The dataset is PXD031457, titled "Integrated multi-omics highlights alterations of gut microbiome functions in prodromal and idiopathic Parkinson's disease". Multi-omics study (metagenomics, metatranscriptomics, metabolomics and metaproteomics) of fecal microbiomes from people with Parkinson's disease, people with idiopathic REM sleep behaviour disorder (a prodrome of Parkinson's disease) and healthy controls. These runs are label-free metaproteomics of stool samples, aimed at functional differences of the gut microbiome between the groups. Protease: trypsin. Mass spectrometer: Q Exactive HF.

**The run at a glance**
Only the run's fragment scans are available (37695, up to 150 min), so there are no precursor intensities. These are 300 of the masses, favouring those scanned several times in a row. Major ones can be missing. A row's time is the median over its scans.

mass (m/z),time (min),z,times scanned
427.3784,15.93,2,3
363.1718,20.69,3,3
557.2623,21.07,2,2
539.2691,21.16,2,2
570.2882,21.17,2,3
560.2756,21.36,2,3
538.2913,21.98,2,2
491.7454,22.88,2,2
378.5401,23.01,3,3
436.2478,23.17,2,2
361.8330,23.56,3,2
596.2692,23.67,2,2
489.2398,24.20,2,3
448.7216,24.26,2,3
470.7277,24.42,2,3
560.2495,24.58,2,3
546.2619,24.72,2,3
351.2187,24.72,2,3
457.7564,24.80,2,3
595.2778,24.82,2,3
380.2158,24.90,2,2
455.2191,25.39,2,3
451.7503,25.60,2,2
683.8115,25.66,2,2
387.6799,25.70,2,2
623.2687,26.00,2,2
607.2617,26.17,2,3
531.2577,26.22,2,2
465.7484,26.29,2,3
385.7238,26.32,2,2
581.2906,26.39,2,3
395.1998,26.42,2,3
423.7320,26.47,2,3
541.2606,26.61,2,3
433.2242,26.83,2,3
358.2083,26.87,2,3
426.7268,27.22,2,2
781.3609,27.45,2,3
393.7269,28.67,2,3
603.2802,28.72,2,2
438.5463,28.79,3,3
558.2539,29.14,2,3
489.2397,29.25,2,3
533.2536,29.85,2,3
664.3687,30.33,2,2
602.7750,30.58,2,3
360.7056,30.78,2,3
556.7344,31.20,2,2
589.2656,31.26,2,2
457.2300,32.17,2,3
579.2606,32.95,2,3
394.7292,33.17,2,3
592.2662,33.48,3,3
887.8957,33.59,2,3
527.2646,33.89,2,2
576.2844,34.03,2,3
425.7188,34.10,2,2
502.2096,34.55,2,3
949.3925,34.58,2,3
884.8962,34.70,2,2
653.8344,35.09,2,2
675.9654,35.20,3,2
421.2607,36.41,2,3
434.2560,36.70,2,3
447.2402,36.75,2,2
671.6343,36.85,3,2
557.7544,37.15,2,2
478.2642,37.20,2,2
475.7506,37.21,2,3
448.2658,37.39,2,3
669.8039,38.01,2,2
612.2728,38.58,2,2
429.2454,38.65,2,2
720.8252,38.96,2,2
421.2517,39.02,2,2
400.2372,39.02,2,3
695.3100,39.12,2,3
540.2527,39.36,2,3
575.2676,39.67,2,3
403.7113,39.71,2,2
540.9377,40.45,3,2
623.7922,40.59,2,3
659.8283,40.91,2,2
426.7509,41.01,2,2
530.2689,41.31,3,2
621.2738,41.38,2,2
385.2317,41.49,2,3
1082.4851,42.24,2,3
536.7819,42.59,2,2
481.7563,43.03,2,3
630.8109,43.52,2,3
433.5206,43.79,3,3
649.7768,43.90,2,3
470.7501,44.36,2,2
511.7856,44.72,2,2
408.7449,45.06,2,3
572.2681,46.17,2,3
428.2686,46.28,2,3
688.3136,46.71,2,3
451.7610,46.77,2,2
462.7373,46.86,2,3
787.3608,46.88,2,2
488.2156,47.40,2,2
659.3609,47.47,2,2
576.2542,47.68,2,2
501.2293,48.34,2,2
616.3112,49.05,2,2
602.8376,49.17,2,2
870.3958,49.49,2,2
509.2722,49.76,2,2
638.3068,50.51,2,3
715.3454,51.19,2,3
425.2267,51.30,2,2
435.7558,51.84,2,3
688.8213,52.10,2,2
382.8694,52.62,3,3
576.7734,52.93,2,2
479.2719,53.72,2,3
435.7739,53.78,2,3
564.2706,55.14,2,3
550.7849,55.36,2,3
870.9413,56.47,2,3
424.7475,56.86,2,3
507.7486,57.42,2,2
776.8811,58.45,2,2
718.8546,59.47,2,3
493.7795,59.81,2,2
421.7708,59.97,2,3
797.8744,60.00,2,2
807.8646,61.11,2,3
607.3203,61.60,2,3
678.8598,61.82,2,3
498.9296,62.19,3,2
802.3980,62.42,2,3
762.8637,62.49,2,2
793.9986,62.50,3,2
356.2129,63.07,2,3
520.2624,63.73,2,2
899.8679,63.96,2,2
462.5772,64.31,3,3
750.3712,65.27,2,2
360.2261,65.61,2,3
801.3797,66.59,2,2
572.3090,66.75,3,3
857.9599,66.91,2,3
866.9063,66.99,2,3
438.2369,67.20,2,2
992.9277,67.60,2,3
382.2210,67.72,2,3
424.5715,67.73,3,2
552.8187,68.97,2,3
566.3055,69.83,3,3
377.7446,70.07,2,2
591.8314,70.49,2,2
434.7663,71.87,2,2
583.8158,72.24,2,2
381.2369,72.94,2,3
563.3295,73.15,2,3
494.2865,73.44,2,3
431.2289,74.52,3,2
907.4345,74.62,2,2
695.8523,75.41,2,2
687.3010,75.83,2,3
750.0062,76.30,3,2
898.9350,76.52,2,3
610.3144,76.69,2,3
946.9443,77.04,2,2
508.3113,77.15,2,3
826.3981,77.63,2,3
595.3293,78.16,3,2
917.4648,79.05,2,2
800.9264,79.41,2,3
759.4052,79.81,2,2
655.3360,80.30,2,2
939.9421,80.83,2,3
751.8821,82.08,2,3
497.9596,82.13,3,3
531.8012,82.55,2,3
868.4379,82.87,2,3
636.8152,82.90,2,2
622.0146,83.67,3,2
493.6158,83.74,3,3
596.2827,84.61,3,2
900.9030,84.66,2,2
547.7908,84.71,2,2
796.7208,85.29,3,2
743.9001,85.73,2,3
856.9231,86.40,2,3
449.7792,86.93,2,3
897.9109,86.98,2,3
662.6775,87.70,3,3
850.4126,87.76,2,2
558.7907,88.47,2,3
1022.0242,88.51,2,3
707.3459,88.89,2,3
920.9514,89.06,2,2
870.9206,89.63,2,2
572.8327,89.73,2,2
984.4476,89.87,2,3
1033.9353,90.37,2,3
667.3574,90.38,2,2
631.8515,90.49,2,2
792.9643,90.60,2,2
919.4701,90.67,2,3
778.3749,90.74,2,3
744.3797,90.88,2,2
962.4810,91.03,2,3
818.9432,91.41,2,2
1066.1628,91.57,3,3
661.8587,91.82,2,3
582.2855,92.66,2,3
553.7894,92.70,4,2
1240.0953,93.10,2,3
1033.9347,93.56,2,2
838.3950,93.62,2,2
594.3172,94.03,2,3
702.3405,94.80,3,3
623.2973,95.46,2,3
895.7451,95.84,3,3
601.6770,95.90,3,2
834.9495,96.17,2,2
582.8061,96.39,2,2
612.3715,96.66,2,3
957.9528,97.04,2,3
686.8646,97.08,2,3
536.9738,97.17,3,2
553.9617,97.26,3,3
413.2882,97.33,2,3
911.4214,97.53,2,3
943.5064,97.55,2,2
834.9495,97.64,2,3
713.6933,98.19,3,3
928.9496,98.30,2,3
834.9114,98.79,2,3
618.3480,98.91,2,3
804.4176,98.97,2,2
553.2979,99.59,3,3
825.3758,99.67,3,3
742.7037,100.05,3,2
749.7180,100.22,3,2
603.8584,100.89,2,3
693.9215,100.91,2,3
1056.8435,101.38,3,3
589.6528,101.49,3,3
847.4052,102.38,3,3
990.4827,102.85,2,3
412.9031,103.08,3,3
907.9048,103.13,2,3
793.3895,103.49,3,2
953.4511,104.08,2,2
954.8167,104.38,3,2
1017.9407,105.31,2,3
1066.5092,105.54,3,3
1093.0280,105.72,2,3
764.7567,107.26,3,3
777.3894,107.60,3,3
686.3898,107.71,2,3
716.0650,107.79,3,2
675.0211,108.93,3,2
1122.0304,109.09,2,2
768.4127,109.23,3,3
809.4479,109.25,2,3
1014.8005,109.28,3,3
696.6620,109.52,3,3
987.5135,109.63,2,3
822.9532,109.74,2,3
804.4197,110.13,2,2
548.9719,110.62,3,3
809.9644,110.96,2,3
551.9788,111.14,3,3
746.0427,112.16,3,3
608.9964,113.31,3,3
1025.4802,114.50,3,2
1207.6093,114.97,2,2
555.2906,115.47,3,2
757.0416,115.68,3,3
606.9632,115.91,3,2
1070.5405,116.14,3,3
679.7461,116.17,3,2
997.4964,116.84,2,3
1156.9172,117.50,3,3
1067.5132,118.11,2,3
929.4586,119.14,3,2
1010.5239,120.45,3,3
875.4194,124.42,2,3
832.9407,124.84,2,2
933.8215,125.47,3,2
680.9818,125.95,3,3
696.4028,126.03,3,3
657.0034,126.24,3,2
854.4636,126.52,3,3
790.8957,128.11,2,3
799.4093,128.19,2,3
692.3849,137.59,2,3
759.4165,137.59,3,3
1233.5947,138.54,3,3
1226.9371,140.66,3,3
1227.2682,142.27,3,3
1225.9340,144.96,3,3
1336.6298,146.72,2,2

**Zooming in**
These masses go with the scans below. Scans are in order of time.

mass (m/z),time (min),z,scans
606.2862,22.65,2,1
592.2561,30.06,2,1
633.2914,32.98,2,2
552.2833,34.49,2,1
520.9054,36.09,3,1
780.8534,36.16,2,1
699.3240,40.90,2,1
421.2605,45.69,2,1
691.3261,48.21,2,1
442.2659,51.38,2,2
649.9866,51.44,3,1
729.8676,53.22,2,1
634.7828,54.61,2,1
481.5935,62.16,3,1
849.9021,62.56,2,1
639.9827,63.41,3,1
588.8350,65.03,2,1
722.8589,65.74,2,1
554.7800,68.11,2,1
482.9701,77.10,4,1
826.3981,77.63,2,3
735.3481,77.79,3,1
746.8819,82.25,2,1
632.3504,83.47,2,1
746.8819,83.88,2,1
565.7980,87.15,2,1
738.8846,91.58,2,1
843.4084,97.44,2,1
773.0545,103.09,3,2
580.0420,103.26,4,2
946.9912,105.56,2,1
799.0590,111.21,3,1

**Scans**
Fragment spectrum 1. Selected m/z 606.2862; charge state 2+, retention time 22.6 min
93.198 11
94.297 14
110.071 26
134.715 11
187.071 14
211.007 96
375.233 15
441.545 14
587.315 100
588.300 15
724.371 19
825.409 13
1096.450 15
Assignment: ADEATHPDSLR
Conf.: confident
Peak identities: immonium H = 110.071, b2 = 187.071, y3 = 375.233, y5 = 587.315, y6 = 724.371, y7 = 825.409

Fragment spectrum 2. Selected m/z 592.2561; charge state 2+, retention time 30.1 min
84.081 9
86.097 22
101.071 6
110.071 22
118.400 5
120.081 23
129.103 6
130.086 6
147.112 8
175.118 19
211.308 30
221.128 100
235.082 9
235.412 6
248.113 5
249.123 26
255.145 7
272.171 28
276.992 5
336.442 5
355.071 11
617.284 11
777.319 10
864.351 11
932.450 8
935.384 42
Assignment: TFASC[+57.0215]SEEPR
Conf.: confident
Peak identities: immonium F = 120.081, y1 = 175.118, a2 = 221.128, b2 = 249.123, y2-NH3 = 255.145, y2 = 272.171, y5 = 617.284, y6 = 777.319, y7 = 864.351, y8 = 935.384

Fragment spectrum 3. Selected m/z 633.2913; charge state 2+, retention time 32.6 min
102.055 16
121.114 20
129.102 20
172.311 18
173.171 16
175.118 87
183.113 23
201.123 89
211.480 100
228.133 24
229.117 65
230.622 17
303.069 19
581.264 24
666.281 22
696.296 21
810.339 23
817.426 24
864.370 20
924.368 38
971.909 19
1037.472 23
Assignment: EVINNDYNER
Conf.: confident
Peak identities: a1 = 102.055, y1 = 175.118, a2 = 201.123, int. IN = 228.133, b2 = 229.117, y4 = 581.264, y5 = 696.296, y6 = 810.339, y7 = 924.368, y8 = 1037.472

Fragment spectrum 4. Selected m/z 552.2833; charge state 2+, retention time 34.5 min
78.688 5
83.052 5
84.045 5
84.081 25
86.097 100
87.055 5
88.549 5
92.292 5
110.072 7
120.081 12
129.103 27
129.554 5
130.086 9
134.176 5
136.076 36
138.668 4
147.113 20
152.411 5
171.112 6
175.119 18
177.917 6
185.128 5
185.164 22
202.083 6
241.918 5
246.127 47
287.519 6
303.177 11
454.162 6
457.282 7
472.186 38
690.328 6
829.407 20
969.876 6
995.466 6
Assignment: no peptide assigned

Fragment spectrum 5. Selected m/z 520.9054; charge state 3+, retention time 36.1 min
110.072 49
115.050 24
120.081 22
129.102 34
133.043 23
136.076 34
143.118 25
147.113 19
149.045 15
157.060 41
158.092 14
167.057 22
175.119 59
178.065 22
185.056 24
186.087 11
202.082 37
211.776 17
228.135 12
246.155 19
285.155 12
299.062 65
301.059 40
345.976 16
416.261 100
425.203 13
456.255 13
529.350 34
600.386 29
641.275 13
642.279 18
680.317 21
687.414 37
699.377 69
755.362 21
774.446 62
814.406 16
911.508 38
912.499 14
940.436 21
Assignment: SNC[+57.0215]C[+57.0215]QHSSALGLAR
Conf.: confident
Peak identities: immonium H = 110.072, immonium C(cam) = 133.043, y1-NH3 = 158.092, y1 = 175.119, b2-NH3 = 185.056, b2 = 202.082, y2 = 246.155, y4 = 416.261, y9++ = 456.255, y5 = 529.350, y6 = 600.386, y12++ = 680.317, y7 = 687.414, y8 = 774.446, y9 = 911.508

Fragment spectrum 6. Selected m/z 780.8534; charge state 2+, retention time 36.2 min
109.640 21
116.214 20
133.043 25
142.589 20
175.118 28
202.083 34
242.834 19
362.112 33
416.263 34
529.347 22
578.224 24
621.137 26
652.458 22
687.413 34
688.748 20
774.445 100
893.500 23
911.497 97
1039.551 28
Same neutral mass as scan 5, at another charge and at about the same time. Recurring here: scan 5's b2, y1, y4, y5, y7, y8 and y9.
Assignment: SNC[+57.0215]C[+57.0215]QHSSALGLAR
Conf.: confident
Peak identities: immonium C(cam) = 133.043, y1 = 175.118, b2 = 202.083, b3 = 362.112, y4 = 416.263, y5 = 529.347, y7 = 687.413, y8 = 774.445, y9-H2O = 893.500, y9 = 911.497, y10 = 1039.551

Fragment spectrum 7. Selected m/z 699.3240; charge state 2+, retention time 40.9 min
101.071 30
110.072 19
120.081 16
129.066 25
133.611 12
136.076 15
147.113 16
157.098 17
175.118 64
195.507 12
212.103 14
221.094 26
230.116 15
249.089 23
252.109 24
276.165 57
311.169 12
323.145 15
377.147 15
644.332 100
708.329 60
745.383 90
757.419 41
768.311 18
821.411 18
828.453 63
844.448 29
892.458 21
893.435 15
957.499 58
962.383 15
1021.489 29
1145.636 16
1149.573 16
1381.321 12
Assignment: M[+15.9949]TQEALGM[+15.9949]VETR
Conf.: confident
Peak identities: immonium Q = 101.071, y1 = 175.118, a2 = 221.094, b2 = 249.089, y2 = 276.165, b3 = 377.147, y6-CH4SO = 644.332, y6 = 708.329, y7-CH4SO = 757.419, y7 = 821.411, y8-CH4SO = 828.453, y8 = 892.458, y9-CH4SO = 957.499, y9 = 1021.489

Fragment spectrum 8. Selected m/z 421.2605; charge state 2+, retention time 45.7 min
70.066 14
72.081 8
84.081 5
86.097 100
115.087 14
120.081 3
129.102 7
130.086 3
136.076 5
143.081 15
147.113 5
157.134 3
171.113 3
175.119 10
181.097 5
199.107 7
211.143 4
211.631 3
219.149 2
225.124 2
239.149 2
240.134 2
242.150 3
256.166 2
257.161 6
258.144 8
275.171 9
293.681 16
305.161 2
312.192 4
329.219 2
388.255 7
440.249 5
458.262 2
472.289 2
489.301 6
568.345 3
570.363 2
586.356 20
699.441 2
Assignment: AALPTIQK
Conf.: fairly confident
Peak identities: immonium P = 70.066, immonium K-NH3 = 84.081, immonium L/I = 86.097, a2 = 115.087, y1-H2O = 129.102, y1-NH3 = 130.086, b2 = 143.081, y1 = 147.113, int. PT-CO = 171.113, int. PT-H2O = 181.097, int. PT = 199.107, int. LP = 211.143, int. IQ = 242.150, b3 = 256.166, y2-H2O = 257.161, y2-NH3 = 258.144, y2 = 275.171, y5++ = 293.681, int. LPT = 312.192, y3 = 388.255, int. PTIQ = 440.249, y4 = 489.301, y5-H2O = 568.345, y5 = 586.356, y6 = 699.441

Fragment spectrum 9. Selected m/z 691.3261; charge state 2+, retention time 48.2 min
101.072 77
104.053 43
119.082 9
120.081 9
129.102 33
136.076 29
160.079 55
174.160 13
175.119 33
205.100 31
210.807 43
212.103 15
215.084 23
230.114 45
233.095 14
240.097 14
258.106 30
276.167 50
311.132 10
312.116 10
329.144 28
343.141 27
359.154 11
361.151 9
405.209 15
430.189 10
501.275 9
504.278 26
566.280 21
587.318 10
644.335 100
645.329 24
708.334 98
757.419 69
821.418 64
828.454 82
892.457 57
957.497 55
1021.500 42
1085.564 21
Compared with scan 7, the neutral mass is about 16.00 Da lighter. The peaks in common include that scan's y1, y2, y6, y7, y8 and y9. Shifted by that mass: scan 7's b2 to 233.095, b3 to 361.151.
Assignment: MTQEALGM[+15.9949]VETR
Conf.: confident
Peak identities: immonium Q = 101.072, immonium M = 104.053, y1 = 175.119, a2 = 205.100, int. TQ-H2O = 212.103, b2-H2O = 215.084, int. TQ = 230.114, b2 = 233.095, int. QE-H2O = 240.097, int. QE = 258.106, y2 = 276.167, int. QEA = 329.144, b3-H2O = 343.141, int. TQE = 359.154, b3 = 361.151, y3 = 405.209, y4 = 504.278, y10-H2O++ = 566.280, y5-CH4SO = 587.318, y6-CH4SO = 644.335, y6 = 708.334, y7-CH4SO = 757.419, y7 = 821.418, y8-CH4SO = 828.454, y8 = 892.457, y9-CH4SO = 957.497, y9 = 1021.500, y10-CH4SO = 1085.564

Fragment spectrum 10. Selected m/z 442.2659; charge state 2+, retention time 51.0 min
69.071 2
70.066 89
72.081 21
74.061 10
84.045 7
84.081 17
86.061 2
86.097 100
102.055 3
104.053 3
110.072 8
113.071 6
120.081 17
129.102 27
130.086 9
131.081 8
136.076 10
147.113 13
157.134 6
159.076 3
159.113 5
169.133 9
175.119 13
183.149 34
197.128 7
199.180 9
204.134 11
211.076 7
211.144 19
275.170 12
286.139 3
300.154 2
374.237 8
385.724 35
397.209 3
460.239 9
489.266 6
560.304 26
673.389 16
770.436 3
Assignment: IPLADVAGK
Conf.: confident
Peak identities: immonium P = 70.066, immonium V = 72.081, immonium K-NH3 = 84.081, immonium L/I = 86.097, y1-H2O = 129.102, y1-NH3 = 130.086, y1 = 147.113, a2 = 183.149, y2 = 204.134, b2 = 211.144, y3 = 275.170, int. ADV = 286.139, int. LAD = 300.154, y4 = 374.237, y8++ = 385.724, int. PLAD = 397.209, y5 = 489.266, y6 = 560.304, y7 = 673.389, y8 = 770.436

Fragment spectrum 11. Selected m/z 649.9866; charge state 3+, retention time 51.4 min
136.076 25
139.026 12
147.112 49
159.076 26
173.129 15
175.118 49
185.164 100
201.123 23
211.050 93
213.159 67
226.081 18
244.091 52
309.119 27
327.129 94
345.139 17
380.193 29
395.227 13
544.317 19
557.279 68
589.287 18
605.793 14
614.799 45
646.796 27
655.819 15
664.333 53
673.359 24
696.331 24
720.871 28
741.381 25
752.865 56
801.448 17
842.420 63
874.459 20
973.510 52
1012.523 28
Assignment: no confident match

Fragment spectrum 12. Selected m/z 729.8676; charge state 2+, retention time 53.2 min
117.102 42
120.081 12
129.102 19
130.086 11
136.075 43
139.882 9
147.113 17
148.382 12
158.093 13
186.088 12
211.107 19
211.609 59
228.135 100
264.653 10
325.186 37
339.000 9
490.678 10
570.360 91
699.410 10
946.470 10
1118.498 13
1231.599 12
Assignment: VQIGDC[+57.0215]TDPQVVK
Conf.: fairly confident
Peak identities: y1-H2O = 129.102, y1-NH3 = 130.086, y1 = 147.113, b2-NH3 = 211.107, b2 = 228.135, int. PQV = 325.186, y5 = 570.360, y8 = 946.470, y11 = 1231.599

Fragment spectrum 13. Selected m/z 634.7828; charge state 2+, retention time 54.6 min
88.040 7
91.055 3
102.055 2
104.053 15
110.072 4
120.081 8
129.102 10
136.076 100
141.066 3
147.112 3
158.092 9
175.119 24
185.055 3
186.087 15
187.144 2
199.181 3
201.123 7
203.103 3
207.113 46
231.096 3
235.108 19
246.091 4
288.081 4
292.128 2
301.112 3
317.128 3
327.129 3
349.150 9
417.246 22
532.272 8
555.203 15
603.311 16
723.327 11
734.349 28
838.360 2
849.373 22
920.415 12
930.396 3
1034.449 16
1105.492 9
Assignment: YANADMADLER
Conf.: confident
Peak identities: immonium D = 88.040, immonium E = 102.055, immonium M = 104.053, immonium Y = 136.076, y1-NH3 = 158.092, y1 = 175.119, int. AN = 186.087, a2 = 207.113, b2 = 235.108, int. NAD = 301.112, b3 = 349.150, y3 = 417.246, y4 = 532.272, y5 = 603.311, y6 = 734.349, y7 = 849.373, y8 = 920.415, y9 = 1034.449, y10 = 1105.492

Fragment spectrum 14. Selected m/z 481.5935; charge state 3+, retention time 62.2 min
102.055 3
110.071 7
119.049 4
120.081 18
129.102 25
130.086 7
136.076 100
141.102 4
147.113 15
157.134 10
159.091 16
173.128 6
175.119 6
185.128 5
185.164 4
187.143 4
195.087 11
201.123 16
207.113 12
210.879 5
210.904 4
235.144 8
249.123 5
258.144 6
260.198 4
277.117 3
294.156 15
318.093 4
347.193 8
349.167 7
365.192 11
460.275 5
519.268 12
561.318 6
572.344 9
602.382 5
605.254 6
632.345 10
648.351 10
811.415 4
Assignment: GHVAPGLYSTLAEK
Conf.: confident
Peak identities: immonium E = 102.055, immonium H = 110.071, y1-H2O = 129.102, y1-NH3 = 130.086, immonium Y = 136.076, y1 = 147.113, int. LA-CO = 157.134, int. LA = 185.128, b2 = 195.087, y2-H2O = 258.144, b3 = 294.156, y3 = 347.193, b4 = 365.192, y4 = 460.275, b6 = 519.268, y5 = 561.318, b7 = 632.345, y6 = 648.351, y7 = 811.415

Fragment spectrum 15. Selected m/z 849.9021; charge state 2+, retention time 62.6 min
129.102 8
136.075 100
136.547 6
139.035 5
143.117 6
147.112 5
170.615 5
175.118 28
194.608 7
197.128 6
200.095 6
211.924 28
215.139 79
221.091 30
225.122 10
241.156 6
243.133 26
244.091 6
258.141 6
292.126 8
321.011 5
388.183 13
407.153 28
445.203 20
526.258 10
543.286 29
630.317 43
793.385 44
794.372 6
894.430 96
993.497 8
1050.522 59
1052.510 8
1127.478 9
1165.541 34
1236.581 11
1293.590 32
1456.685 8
Assignment: EIYGADGVTYSPAAER
Conf.: confident
Peak identities: immonium Y = 136.075, y1 = 175.118, a2 = 215.139, int. YG = 221.091, b2-H2O = 225.122, b2 = 243.133, int. GAD = 244.091, int. GVT = 258.141, int. YGA = 292.126, b3-H2O = 388.183, int. YGAD = 407.153, b4-H2O = 445.203, y5-NH3 = 526.258, y5 = 543.286, y6 = 630.317, y7 = 793.385, y8 = 894.430, y9 = 993.497, y10 = 1050.522, y11 = 1165.541, y12 = 1236.581, y13 = 1293.590

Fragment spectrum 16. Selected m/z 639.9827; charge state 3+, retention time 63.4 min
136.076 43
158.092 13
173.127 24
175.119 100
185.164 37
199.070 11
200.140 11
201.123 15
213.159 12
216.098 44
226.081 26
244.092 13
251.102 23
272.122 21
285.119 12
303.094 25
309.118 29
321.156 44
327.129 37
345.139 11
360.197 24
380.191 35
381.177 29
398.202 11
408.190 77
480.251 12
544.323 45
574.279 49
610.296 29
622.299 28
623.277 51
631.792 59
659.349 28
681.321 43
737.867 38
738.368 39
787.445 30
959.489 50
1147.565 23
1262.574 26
Assignment: ENTVIVDGMGDKDAIANR
Conf.: confident
Peak identities: y1-NH3 = 158.092, int. TV-CO = 173.127, y1 = 175.119, int. VI-CO = 185.164, int. TV = 201.123, int. VI = 213.159, a2 = 216.098, b2-H2O = 226.081, b2 = 244.092, int. VDG = 272.122, b3-H2O = 327.129, b3 = 345.139, y3 = 360.197, y9++ = 480.251, y5 = 544.323, y11++ = 574.279, y12-NH3++ = 623.277, y12++ = 631.792, y6 = 659.349, y13++ = 681.321, y14++ = 737.867, y14++ isotope = 738.368, y7 = 787.445, y9 = 959.489, y11 = 1147.565, y12 = 1262.574

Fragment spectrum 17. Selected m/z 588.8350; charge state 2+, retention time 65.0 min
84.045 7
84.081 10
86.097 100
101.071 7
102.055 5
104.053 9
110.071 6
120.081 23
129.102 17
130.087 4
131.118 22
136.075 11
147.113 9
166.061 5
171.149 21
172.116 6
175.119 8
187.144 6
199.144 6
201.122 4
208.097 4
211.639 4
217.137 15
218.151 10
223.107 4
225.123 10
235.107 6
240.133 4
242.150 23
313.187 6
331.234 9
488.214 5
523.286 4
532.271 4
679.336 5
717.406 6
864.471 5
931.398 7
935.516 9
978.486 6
Assignment: IQAFEGTVIAK
Conf.: confident
Peak identities: immonium E-H2O = 84.045, immonium K-NH3 = 84.081, immonium L/I = 86.097, immonium Q = 101.071, immonium E = 102.055, immonium F = 120.081, y1-H2O = 129.102, y1-NH3 = 130.087, y1 = 147.113, y2-NH3 = 201.122, y2 = 218.151, b2-NH3 = 225.123, b2 = 242.150, b3 = 313.187, y3 = 331.234, y10-H2O++ = 523.286, y7 = 717.406, y8 = 864.471, y9 = 935.516

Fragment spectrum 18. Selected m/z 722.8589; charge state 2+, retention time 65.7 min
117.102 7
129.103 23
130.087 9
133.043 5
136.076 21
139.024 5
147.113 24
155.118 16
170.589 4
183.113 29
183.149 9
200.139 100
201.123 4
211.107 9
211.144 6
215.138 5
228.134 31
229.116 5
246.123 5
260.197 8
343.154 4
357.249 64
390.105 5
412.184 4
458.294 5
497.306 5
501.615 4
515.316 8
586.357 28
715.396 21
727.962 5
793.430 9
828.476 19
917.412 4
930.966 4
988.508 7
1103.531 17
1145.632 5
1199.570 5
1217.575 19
Assignment: NLNDC[+57.0215]IEAGTPLK
Conf.: confident
Peak identities: y1-H2O = 129.103, y1-NH3 = 130.087, immonium C(cam) = 133.043, y1 = 147.113, int. PL-CO = 183.149, a2 = 200.139, b2-NH3 = 211.107, int. PL = 211.144, b2 = 228.134, y2 = 260.197, y3 = 357.249, int. NDC[+57.0215] = 390.105, y4 = 458.294, y5-H2O = 497.306, y5 = 515.316, y6 = 586.357, y7 = 715.396, y8 = 828.476, y9 = 988.508, y10 = 1103.531, y11-H2O = 1199.570, y11 = 1217.575

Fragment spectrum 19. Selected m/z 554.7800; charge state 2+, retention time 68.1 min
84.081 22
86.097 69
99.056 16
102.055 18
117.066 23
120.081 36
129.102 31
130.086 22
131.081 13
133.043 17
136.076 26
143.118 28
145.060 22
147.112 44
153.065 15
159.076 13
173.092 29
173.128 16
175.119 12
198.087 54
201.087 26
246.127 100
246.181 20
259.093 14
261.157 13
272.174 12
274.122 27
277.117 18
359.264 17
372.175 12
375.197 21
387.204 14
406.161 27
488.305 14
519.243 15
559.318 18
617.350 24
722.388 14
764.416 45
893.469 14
Assignment: GSAEFEELVK
Conf.: confident
Peak identities: immonium K-NH3 = 84.081, immonium L/I = 86.097, immonium E = 102.055, a2 = 117.066, immonium F = 120.081, y1-H2O = 129.102, y1-NH3 = 130.086, int. SA-CO = 131.081, b2 = 145.060, y1 = 147.112, int. SA = 159.076, int. AE-CO = 173.092, b3-H2O = 198.087, int. AE = 201.087, y2 = 246.181, int. EE = 259.093, int. EF = 277.117, y3 = 359.264, int. EEL = 372.175, int. EFE = 406.161, y4 = 488.305, int. FEEL = 519.243, y5 = 617.350, y6 = 764.416

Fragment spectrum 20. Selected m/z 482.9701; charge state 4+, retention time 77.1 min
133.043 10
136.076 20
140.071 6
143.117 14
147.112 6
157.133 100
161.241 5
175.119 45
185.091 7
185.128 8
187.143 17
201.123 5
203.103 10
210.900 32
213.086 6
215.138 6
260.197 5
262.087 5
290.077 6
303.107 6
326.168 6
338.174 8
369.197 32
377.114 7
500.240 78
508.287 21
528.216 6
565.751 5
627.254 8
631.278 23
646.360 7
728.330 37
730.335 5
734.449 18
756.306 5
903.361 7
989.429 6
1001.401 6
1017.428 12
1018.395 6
Assignment: AIC[+57.0215]ESLHEFNPMMGHR
Conf.: fairly confident
Peak identities: immonium C(cam) = 133.043, a2 = 157.133, y1 = 175.119, b2 = 185.128, int. SL = 201.123, int. C[+57.0215]E-CO = 262.087, int. C[+57.0215]E = 290.077, y3 = 369.197, int. C[+57.0215]ES = 377.114, y4 = 500.240, int. HEFN = 528.216, y5 = 631.278, y6 = 728.330, y8 = 989.429

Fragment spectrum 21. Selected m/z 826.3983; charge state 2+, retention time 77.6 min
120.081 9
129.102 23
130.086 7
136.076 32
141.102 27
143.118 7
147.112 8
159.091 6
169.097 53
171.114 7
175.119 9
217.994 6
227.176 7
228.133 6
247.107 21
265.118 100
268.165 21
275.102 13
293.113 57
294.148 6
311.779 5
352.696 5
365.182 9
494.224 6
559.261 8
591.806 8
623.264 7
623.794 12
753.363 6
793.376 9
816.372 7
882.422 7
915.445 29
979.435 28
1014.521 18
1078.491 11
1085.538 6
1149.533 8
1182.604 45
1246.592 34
Assignment: EYIPAVGEGIEEAM[+15.9949]K
Conf.: confident
Peak identities: y1-H2O = 129.102, y1-NH3 = 130.086, immonium Y = 136.076, int. PA-CO = 141.102, int. AV-CO = 143.118, y1 = 147.112, int. PA = 169.097, int. AV = 171.114, int. AVG = 228.133, a2 = 265.118, int. PAV = 268.165, b2-H2O = 275.102, b2 = 293.113, y2 = 294.148, y3 = 365.182, y4 = 494.224, y5 = 623.264, y12++ = 623.794, y14-NH3++ = 753.363, y7 = 793.376, y9 = 979.435, y10 = 1078.491, y11-CH4SO = 1085.538, y11 = 1149.533, y12 = 1246.592

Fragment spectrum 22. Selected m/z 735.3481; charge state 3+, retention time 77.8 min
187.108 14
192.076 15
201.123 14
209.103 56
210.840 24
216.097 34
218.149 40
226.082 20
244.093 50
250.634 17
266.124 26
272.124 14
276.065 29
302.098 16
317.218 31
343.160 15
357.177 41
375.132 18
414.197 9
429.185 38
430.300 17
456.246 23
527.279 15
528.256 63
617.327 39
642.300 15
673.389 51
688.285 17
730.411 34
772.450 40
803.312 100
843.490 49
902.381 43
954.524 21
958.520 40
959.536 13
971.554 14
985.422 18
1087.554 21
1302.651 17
Assignment: AHGYVC[+57.0215]DVTNEDAVNELVAK
Conf.: confident
Peak identities: y2-NH3 = 201.123, b2 = 209.103, int. TN = 216.097, y2 = 218.149, int. NE-H2O = 226.082, int. NE = 244.093, b3 = 266.124, int. C[+57.0215]D = 276.065, y3 = 317.218, int. VNE = 343.160, int. NEL = 357.177, int. VC[+57.0215]D = 375.132, int. AVNE = 414.197, b4 = 429.185, y4 = 430.300, int. VNEL = 456.246, b5 = 528.256, y6 = 673.389, b6 = 688.285, y7 = 772.450, b7 = 803.312, y8 = 843.490, b8 = 902.381, y9 = 958.520, b9-H2O = 985.422, y10 = 1087.554, y12 = 1302.651

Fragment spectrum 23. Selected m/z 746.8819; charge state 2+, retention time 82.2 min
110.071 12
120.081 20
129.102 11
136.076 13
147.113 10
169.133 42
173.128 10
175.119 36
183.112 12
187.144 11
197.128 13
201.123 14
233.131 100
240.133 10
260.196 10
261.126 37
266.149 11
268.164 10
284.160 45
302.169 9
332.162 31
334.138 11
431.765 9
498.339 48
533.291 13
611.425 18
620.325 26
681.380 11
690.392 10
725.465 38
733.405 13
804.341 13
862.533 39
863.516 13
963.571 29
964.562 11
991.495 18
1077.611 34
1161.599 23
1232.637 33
Assignment: M[+15.9949]IAGLEEISSGELK
Conf.: confident
Peak identities: y1-H2O = 129.102, y1 = 147.113, b2-CH4SO = 197.128, a2 = 233.131, y2 = 260.196, b2 = 261.126, b3-CH4SO = 268.164, b3 = 332.162, y5 = 533.291, y6 = 620.325, y7 = 733.405, y9 = 991.495, y11 = 1161.599, y12 = 1232.637

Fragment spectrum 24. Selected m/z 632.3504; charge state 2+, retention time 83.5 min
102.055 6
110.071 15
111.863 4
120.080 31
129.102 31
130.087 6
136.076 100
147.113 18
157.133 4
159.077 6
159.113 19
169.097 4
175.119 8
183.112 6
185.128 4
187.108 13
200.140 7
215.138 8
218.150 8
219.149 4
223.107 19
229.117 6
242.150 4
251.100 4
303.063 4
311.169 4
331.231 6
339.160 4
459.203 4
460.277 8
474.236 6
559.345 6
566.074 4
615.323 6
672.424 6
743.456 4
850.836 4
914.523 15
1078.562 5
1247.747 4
Assignment: VSYGNALVELAK
Conf.: confident
Peak identities: immonium E = 102.055, y1-H2O = 129.102, y1-NH3 = 130.087, immonium Y = 136.076, y1 = 147.113, int. AL-CO = 157.133, a2 = 159.113, b2-H2O = 169.097, int. AL = 185.128, b2 = 187.108, y2-H2O = 200.140, y2 = 218.150, int. SY-CO = 223.107, int. VE = 229.117, int. SY = 251.100, y3 = 331.231, y4 = 460.277, y5 = 559.345, y6 = 672.424, y7 = 743.456, y9 = 914.523

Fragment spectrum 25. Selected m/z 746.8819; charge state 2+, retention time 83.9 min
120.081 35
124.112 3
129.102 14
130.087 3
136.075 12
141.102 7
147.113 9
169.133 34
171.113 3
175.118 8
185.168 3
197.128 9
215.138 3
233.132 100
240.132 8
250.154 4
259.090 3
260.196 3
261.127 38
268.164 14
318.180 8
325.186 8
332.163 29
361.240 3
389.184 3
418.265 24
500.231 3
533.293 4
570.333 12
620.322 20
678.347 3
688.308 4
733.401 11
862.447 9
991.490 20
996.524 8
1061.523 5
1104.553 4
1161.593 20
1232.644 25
Same precursor as scan 23, but 2 min later. Shared peaks include scan 23's b3, y1, y2, y5, y6, y7, y9 and y11.
Assignment: M[+15.9949]IAGLEEISSGELK
Conf.: confident
Peak identities: y1-H2O = 129.102, y1-NH3 = 130.087, y1 = 147.113, int. GL = 171.113, b2-CH4SO = 197.128, a2 = 233.132, int. EE = 259.090, y2 = 260.196, b2 = 261.127, b3-CH4SO = 268.164, b4-CH4SO = 325.186, b3 = 332.163, b4 = 389.184, y5 = 533.293, y6 = 620.322, y7 = 733.401, y8 = 862.447, y9 = 991.490, y11 = 1161.593

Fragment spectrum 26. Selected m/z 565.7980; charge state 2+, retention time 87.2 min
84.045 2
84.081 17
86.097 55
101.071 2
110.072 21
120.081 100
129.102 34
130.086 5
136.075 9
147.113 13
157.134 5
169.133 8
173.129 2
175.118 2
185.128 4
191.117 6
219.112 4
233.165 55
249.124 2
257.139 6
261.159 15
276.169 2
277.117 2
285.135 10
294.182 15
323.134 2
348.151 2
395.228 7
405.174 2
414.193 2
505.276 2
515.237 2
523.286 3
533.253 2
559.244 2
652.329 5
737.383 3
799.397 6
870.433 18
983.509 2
Assignment: FLAFEQTFK
Conf.: confident
Peak identities: immonium E-H2O = 84.045, immonium K-NH3 = 84.081, immonium L/I = 86.097, immonium Q = 101.071, immonium F = 120.081, y1-H2O = 129.102, y1-NH3 = 130.086, y1 = 147.113, int. LA-CO = 157.134, int. LA = 185.128, int. AF-CO = 191.117, int. AF = 219.112, a2 = 233.165, int. TF = 249.124, b2 = 261.159, y2-H2O = 276.169, int. FE = 277.117, y2 = 294.182, y3 = 395.228, int. FEQ = 405.174, y4-H2O = 505.276, y4 = 523.286, y5 = 652.329, y6 = 799.397, y7 = 870.433, y8 = 983.509

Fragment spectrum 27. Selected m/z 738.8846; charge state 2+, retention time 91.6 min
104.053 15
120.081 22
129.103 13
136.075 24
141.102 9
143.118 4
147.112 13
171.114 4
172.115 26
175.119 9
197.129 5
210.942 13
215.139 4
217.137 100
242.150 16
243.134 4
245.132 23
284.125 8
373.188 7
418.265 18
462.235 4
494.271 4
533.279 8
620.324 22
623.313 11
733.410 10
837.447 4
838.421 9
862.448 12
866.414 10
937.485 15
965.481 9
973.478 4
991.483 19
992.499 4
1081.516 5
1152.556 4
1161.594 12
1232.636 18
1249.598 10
Compared with scan 23, this peptide measures about 15.99 Da lighter. The peaks in common include scan 23's y1, y6, y7, y9, y11 and y12. Moved by the same mass: that scan's b2 to 245.132.
Assignment: MIAGLEEISSGELK
Conf.: confident
Peak identities: immonium M = 104.053, y1-H2O = 129.103, int. GL-CO = 143.118, y1 = 147.112, int. GL = 171.114, int. LE-CO = 215.139, a2 = 217.137, int. IAG = 242.150, int. LE = 243.134, b2 = 245.132, b4 = 373.188, y6 = 620.324, y7 = 733.410, y8 = 862.448, y9-H2O = 973.478, y9 = 991.483, y11 = 1161.594, y12 = 1232.636

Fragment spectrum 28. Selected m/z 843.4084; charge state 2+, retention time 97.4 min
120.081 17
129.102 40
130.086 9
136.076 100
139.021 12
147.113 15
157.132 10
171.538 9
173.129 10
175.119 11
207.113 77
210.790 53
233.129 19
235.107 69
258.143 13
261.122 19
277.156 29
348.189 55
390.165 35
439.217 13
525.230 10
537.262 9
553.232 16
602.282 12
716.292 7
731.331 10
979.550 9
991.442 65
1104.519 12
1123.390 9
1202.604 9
Assignment: AYLYAIPYEYYEK
Conf.: confident
Peak identities: y1-H2O = 129.102, y1-NH3 = 130.086, immonium Y = 136.076, y1 = 147.113, a2 = 207.113, int. PY-CO = 233.129, b2 = 235.107, y2-H2O = 258.143, int. PY = 261.122, int. YL = 277.156, b3 = 348.189, int. PYE = 390.165, y3 = 439.217, int. PYEY = 553.232, y4 = 602.282, int. PYEYY = 716.292, y5 = 731.331, y7 = 991.442, y8 = 1104.519

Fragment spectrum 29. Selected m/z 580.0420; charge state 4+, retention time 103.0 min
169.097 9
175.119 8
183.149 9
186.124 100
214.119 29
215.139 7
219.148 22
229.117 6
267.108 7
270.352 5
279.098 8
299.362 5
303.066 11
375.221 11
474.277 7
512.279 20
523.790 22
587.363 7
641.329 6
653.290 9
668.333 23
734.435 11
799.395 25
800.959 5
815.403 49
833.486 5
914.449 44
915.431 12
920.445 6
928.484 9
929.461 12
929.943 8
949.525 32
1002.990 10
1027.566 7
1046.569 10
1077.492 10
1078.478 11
Assignment: NVVFGIRPEDIYDSAEHLDK
Conf.: fairly confident
Peak identities: a2 = 186.124, b2 = 214.119, y3 = 375.221, y4 = 512.279, y5 = 641.329, y11++ = 653.290, y7 = 799.395, y16-H2O++ = 920.445, y16++ = 929.461, y17++ = 1002.990, y9 = 1077.492

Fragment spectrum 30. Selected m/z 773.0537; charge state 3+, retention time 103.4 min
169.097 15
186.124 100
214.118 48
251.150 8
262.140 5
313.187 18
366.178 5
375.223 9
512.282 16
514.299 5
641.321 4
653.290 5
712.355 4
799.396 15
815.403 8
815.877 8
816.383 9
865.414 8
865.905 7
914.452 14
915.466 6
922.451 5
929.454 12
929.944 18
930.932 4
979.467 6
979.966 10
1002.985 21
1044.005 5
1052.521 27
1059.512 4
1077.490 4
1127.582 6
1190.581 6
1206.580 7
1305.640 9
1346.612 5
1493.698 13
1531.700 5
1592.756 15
The same neutral mass as scan 29, in a different charge state and at about the same time. The peaks in common include scan 29's b2, y3, y4, y5, y7, y9, y16++ and y17++.
Assignment: NVVFGIRPEDIYDSAEHLDK
Conf.: confident
Peak identities: a2 = 186.124, b2 = 214.118, int. HL = 251.150, y2 = 262.140, b3 = 313.187, int. HLD = 366.178, y3 = 375.223, y4 = 512.282, y5 = 641.321, y6 = 712.355, y7 = 799.396, y16++ = 929.454, y17++ = 1002.985, y18-NH3++ = 1044.005, y18++ = 1052.521, y9 = 1077.490, b10 = 1127.582, y10 = 1190.581, y13 = 1531.700

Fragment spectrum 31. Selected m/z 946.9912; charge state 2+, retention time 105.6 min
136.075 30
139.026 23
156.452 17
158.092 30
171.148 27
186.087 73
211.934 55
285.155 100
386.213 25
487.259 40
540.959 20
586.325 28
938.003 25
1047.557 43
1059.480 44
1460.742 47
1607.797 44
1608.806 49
Assignment: NAVFGGEGLFNTVVTGPGR with an M+1 precursor
Conf.: fairly confident
Peak identities: a2 = 158.092, b2 = 186.087, b3 = 285.155, y4 = 386.213, y5 = 487.259, y6 = 586.325, y10 = 1047.557, y15 = 1460.742, y16 = 1607.797, y16 isotope = 1608.806

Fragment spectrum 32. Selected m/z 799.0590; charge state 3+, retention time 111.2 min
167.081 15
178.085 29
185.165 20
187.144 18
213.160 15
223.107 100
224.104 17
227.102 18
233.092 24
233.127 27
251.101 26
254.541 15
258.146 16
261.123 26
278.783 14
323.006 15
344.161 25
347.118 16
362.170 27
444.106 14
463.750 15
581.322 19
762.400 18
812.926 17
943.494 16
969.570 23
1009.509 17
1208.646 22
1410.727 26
Assignment: YSSGDPYTLAMVDAKDVYSLAK with an M+1 precursor
Conf.: fairly confident
Peak identities: a2 = 223.107, b2-H2O = 233.092, b2 = 251.101, int. SSGD = 347.118, int. PYT = 362.170, y5 = 581.322, y14++ = 762.400, y15++ = 812.926, y11 = 1208.646, y13 = 1410.727

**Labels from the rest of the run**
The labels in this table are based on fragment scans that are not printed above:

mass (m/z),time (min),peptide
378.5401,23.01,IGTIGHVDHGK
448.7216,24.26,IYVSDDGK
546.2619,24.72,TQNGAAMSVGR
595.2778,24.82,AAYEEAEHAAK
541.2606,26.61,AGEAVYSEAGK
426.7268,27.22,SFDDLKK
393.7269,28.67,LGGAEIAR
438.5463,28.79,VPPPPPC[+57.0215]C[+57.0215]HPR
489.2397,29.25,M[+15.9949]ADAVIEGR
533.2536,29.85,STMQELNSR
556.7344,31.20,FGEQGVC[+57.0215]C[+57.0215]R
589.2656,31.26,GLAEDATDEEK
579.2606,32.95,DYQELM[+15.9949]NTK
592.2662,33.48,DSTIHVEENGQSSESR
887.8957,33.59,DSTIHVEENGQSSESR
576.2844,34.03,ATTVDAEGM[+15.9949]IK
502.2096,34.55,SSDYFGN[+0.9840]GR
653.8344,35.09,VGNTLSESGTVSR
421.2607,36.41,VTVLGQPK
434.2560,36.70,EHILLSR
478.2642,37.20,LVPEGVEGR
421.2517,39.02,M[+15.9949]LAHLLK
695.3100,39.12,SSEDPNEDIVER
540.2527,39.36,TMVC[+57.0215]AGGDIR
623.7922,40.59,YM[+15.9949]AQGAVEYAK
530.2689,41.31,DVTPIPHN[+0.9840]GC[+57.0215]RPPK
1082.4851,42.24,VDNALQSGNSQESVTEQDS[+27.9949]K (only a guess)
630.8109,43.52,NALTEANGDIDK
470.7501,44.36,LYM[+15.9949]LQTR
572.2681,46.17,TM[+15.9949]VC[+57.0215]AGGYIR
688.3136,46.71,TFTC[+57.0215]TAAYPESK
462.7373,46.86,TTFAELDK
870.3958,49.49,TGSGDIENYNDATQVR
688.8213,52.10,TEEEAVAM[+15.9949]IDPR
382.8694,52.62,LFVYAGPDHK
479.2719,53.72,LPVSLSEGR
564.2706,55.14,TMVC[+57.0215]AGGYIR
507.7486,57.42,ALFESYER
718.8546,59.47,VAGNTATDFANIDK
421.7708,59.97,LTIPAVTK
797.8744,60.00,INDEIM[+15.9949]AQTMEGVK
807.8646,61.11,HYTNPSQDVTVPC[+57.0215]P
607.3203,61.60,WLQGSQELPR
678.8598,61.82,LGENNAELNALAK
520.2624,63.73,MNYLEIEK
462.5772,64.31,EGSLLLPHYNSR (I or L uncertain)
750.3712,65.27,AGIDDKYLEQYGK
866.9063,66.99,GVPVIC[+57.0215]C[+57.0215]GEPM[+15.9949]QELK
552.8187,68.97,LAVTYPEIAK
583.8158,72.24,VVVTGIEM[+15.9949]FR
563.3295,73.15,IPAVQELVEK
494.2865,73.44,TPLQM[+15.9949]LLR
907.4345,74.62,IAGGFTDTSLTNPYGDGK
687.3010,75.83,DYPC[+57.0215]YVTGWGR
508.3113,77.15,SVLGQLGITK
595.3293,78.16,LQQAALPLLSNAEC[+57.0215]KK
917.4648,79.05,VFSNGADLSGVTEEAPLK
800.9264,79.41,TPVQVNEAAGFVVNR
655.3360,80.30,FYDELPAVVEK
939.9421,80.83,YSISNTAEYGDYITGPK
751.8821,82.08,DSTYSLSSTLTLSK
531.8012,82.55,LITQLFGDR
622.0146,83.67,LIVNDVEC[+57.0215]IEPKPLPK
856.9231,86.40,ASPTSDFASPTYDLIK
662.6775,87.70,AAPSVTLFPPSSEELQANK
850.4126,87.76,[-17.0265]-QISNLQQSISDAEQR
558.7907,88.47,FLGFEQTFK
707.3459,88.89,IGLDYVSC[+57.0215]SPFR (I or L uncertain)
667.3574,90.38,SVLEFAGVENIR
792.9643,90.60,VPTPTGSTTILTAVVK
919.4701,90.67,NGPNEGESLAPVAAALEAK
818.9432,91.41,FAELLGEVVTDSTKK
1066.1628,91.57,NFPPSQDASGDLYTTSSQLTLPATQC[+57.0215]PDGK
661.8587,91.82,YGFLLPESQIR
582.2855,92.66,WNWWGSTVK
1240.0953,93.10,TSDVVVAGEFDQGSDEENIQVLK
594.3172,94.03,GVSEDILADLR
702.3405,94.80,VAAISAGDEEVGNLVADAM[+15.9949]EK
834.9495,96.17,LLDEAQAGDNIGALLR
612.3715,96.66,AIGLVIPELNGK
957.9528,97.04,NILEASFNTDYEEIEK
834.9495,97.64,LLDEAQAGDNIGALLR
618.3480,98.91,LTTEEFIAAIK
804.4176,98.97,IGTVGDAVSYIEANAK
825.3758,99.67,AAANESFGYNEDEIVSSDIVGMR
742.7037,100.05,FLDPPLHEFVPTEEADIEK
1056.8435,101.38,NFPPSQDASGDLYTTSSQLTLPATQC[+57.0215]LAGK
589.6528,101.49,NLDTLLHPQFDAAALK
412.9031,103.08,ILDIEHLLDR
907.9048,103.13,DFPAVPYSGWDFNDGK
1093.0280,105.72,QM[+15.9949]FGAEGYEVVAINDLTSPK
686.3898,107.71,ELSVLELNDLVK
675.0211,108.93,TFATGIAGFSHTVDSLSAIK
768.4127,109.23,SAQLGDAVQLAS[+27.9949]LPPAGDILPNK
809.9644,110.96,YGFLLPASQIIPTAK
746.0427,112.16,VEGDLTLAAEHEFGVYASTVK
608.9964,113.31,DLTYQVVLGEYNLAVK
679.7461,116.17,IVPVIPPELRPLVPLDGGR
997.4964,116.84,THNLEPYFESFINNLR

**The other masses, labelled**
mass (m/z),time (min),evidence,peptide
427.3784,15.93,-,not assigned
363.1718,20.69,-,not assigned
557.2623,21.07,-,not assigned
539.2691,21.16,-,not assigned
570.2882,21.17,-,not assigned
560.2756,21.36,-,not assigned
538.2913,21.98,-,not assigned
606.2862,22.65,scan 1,ADEATHPDSLR
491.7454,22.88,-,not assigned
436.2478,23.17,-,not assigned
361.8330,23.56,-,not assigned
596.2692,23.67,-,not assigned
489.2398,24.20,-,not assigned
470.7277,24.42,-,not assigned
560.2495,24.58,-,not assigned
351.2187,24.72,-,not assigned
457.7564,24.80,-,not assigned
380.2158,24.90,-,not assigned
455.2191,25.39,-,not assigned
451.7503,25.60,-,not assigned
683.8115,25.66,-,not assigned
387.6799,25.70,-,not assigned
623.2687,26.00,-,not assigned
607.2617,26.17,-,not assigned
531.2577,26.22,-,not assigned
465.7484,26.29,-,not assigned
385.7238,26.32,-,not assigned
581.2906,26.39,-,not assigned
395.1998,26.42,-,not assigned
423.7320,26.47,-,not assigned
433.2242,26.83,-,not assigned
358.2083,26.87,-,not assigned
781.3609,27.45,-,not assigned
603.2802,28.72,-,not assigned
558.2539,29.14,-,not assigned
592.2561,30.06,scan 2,TFASC[+57.0215]SEEPR
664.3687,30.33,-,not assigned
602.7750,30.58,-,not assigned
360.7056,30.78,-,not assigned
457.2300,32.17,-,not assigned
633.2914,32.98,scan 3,EVINNDYNER
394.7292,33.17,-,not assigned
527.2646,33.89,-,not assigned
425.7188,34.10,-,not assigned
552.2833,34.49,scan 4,not assigned
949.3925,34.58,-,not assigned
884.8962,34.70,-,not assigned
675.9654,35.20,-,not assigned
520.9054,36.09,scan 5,SNC[+57.0215]C[+57.0215]QHSSALGLAR
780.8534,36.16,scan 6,SNC[+57.0215]C[+57.0215]QHSSALGLAR
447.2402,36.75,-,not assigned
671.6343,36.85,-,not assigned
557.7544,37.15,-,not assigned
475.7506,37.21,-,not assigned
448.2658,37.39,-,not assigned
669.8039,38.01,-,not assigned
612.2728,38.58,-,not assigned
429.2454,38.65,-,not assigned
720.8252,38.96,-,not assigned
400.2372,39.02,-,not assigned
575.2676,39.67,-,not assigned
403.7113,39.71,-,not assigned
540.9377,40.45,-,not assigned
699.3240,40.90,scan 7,M[+15.9949]TQEALGM[+15.9949]VETR
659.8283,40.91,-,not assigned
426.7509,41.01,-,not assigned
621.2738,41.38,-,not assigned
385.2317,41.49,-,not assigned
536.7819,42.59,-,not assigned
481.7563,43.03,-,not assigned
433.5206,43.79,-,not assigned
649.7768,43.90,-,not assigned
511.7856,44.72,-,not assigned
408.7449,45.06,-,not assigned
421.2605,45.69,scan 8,AALPTIQK
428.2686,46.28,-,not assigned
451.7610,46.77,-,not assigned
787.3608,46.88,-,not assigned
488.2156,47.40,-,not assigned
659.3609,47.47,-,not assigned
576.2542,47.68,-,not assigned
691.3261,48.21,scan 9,MTQEALGM[+15.9949]VETR
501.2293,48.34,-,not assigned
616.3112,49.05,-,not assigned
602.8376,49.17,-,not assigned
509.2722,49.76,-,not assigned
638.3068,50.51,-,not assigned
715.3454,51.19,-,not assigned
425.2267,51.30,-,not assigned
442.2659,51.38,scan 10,IPLADVAGK
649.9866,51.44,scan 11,not assigned
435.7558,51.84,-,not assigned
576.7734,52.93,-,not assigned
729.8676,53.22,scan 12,VQIGDC[+57.0215]TDPQVVK
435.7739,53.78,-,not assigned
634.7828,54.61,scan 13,YANADMADLER
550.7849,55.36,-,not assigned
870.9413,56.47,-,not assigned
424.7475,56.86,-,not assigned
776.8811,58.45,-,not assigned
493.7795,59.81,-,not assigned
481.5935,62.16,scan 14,GHVAPGLYSTLAEK
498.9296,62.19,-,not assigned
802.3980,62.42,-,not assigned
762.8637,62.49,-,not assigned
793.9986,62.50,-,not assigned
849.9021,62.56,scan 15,EIYGADGVTYSPAAER
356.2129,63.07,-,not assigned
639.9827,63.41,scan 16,ENTVIVDGMGDKDAIANR
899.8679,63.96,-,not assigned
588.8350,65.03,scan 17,IQAFEGTVIAK
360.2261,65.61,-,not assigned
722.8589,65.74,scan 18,NLNDC[+57.0215]IEAGTPLK
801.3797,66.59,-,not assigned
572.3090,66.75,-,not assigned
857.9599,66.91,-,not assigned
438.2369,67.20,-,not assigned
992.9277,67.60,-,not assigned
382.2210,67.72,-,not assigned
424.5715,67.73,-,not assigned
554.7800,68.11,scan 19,GSAEFEELVK
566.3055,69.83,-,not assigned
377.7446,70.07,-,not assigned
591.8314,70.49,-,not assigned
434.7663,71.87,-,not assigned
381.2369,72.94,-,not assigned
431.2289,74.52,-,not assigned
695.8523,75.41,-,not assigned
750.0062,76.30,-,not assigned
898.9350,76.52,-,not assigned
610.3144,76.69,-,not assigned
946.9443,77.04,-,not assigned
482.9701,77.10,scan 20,AIC[+57.0215]ESLHEFNPMMGHR
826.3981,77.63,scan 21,EYIPAVGEGIEEAM[+15.9949]K
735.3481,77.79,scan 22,AHGYVC[+57.0215]DVTNEDAVNELVAK
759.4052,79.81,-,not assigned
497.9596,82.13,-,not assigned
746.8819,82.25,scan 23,M[+15.9949]IAGLEEISSGELK
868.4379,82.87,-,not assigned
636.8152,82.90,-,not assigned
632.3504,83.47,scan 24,VSYGNALVELAK
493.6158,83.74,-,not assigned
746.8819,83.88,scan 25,M[+15.9949]IAGLEEISSGELK
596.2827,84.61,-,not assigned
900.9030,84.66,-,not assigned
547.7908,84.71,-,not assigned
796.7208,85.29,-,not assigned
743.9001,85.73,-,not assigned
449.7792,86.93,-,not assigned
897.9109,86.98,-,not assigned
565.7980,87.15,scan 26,FLAFEQTFK
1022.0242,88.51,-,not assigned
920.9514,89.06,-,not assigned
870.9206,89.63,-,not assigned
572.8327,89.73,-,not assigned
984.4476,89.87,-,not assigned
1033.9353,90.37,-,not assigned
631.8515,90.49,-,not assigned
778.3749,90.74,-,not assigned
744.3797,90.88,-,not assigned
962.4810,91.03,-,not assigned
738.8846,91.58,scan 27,MIAGLEEISSGELK
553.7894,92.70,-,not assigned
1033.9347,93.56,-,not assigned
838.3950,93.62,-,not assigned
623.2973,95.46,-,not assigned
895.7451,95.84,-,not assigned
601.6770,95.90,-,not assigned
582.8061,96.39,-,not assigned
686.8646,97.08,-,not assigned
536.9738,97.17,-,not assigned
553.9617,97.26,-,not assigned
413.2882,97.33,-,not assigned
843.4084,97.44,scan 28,AYLYAIPYEYYEK
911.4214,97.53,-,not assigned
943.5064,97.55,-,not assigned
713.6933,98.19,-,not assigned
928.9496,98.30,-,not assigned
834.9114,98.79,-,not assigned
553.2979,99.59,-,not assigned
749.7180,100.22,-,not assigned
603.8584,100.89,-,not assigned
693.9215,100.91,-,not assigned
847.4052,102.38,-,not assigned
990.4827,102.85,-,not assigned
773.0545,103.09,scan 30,NVVFGIRPEDIYDSAEHLDK
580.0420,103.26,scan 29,NVVFGIRPEDIYDSAEHLDK
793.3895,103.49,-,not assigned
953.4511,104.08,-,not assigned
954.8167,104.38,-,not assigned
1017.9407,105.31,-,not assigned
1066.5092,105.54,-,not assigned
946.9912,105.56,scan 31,NAVFGGEGLFNTVVTGPGR with an M+1 precursor
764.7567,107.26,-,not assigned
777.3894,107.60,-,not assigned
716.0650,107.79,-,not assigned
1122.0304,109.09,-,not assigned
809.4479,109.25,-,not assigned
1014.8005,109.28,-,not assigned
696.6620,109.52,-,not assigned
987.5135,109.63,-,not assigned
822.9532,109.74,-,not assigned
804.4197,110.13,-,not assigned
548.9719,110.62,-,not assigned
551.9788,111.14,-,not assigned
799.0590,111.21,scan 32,YSSGDPYTLAMVDAKDVYSLAK with an M+1 precursor
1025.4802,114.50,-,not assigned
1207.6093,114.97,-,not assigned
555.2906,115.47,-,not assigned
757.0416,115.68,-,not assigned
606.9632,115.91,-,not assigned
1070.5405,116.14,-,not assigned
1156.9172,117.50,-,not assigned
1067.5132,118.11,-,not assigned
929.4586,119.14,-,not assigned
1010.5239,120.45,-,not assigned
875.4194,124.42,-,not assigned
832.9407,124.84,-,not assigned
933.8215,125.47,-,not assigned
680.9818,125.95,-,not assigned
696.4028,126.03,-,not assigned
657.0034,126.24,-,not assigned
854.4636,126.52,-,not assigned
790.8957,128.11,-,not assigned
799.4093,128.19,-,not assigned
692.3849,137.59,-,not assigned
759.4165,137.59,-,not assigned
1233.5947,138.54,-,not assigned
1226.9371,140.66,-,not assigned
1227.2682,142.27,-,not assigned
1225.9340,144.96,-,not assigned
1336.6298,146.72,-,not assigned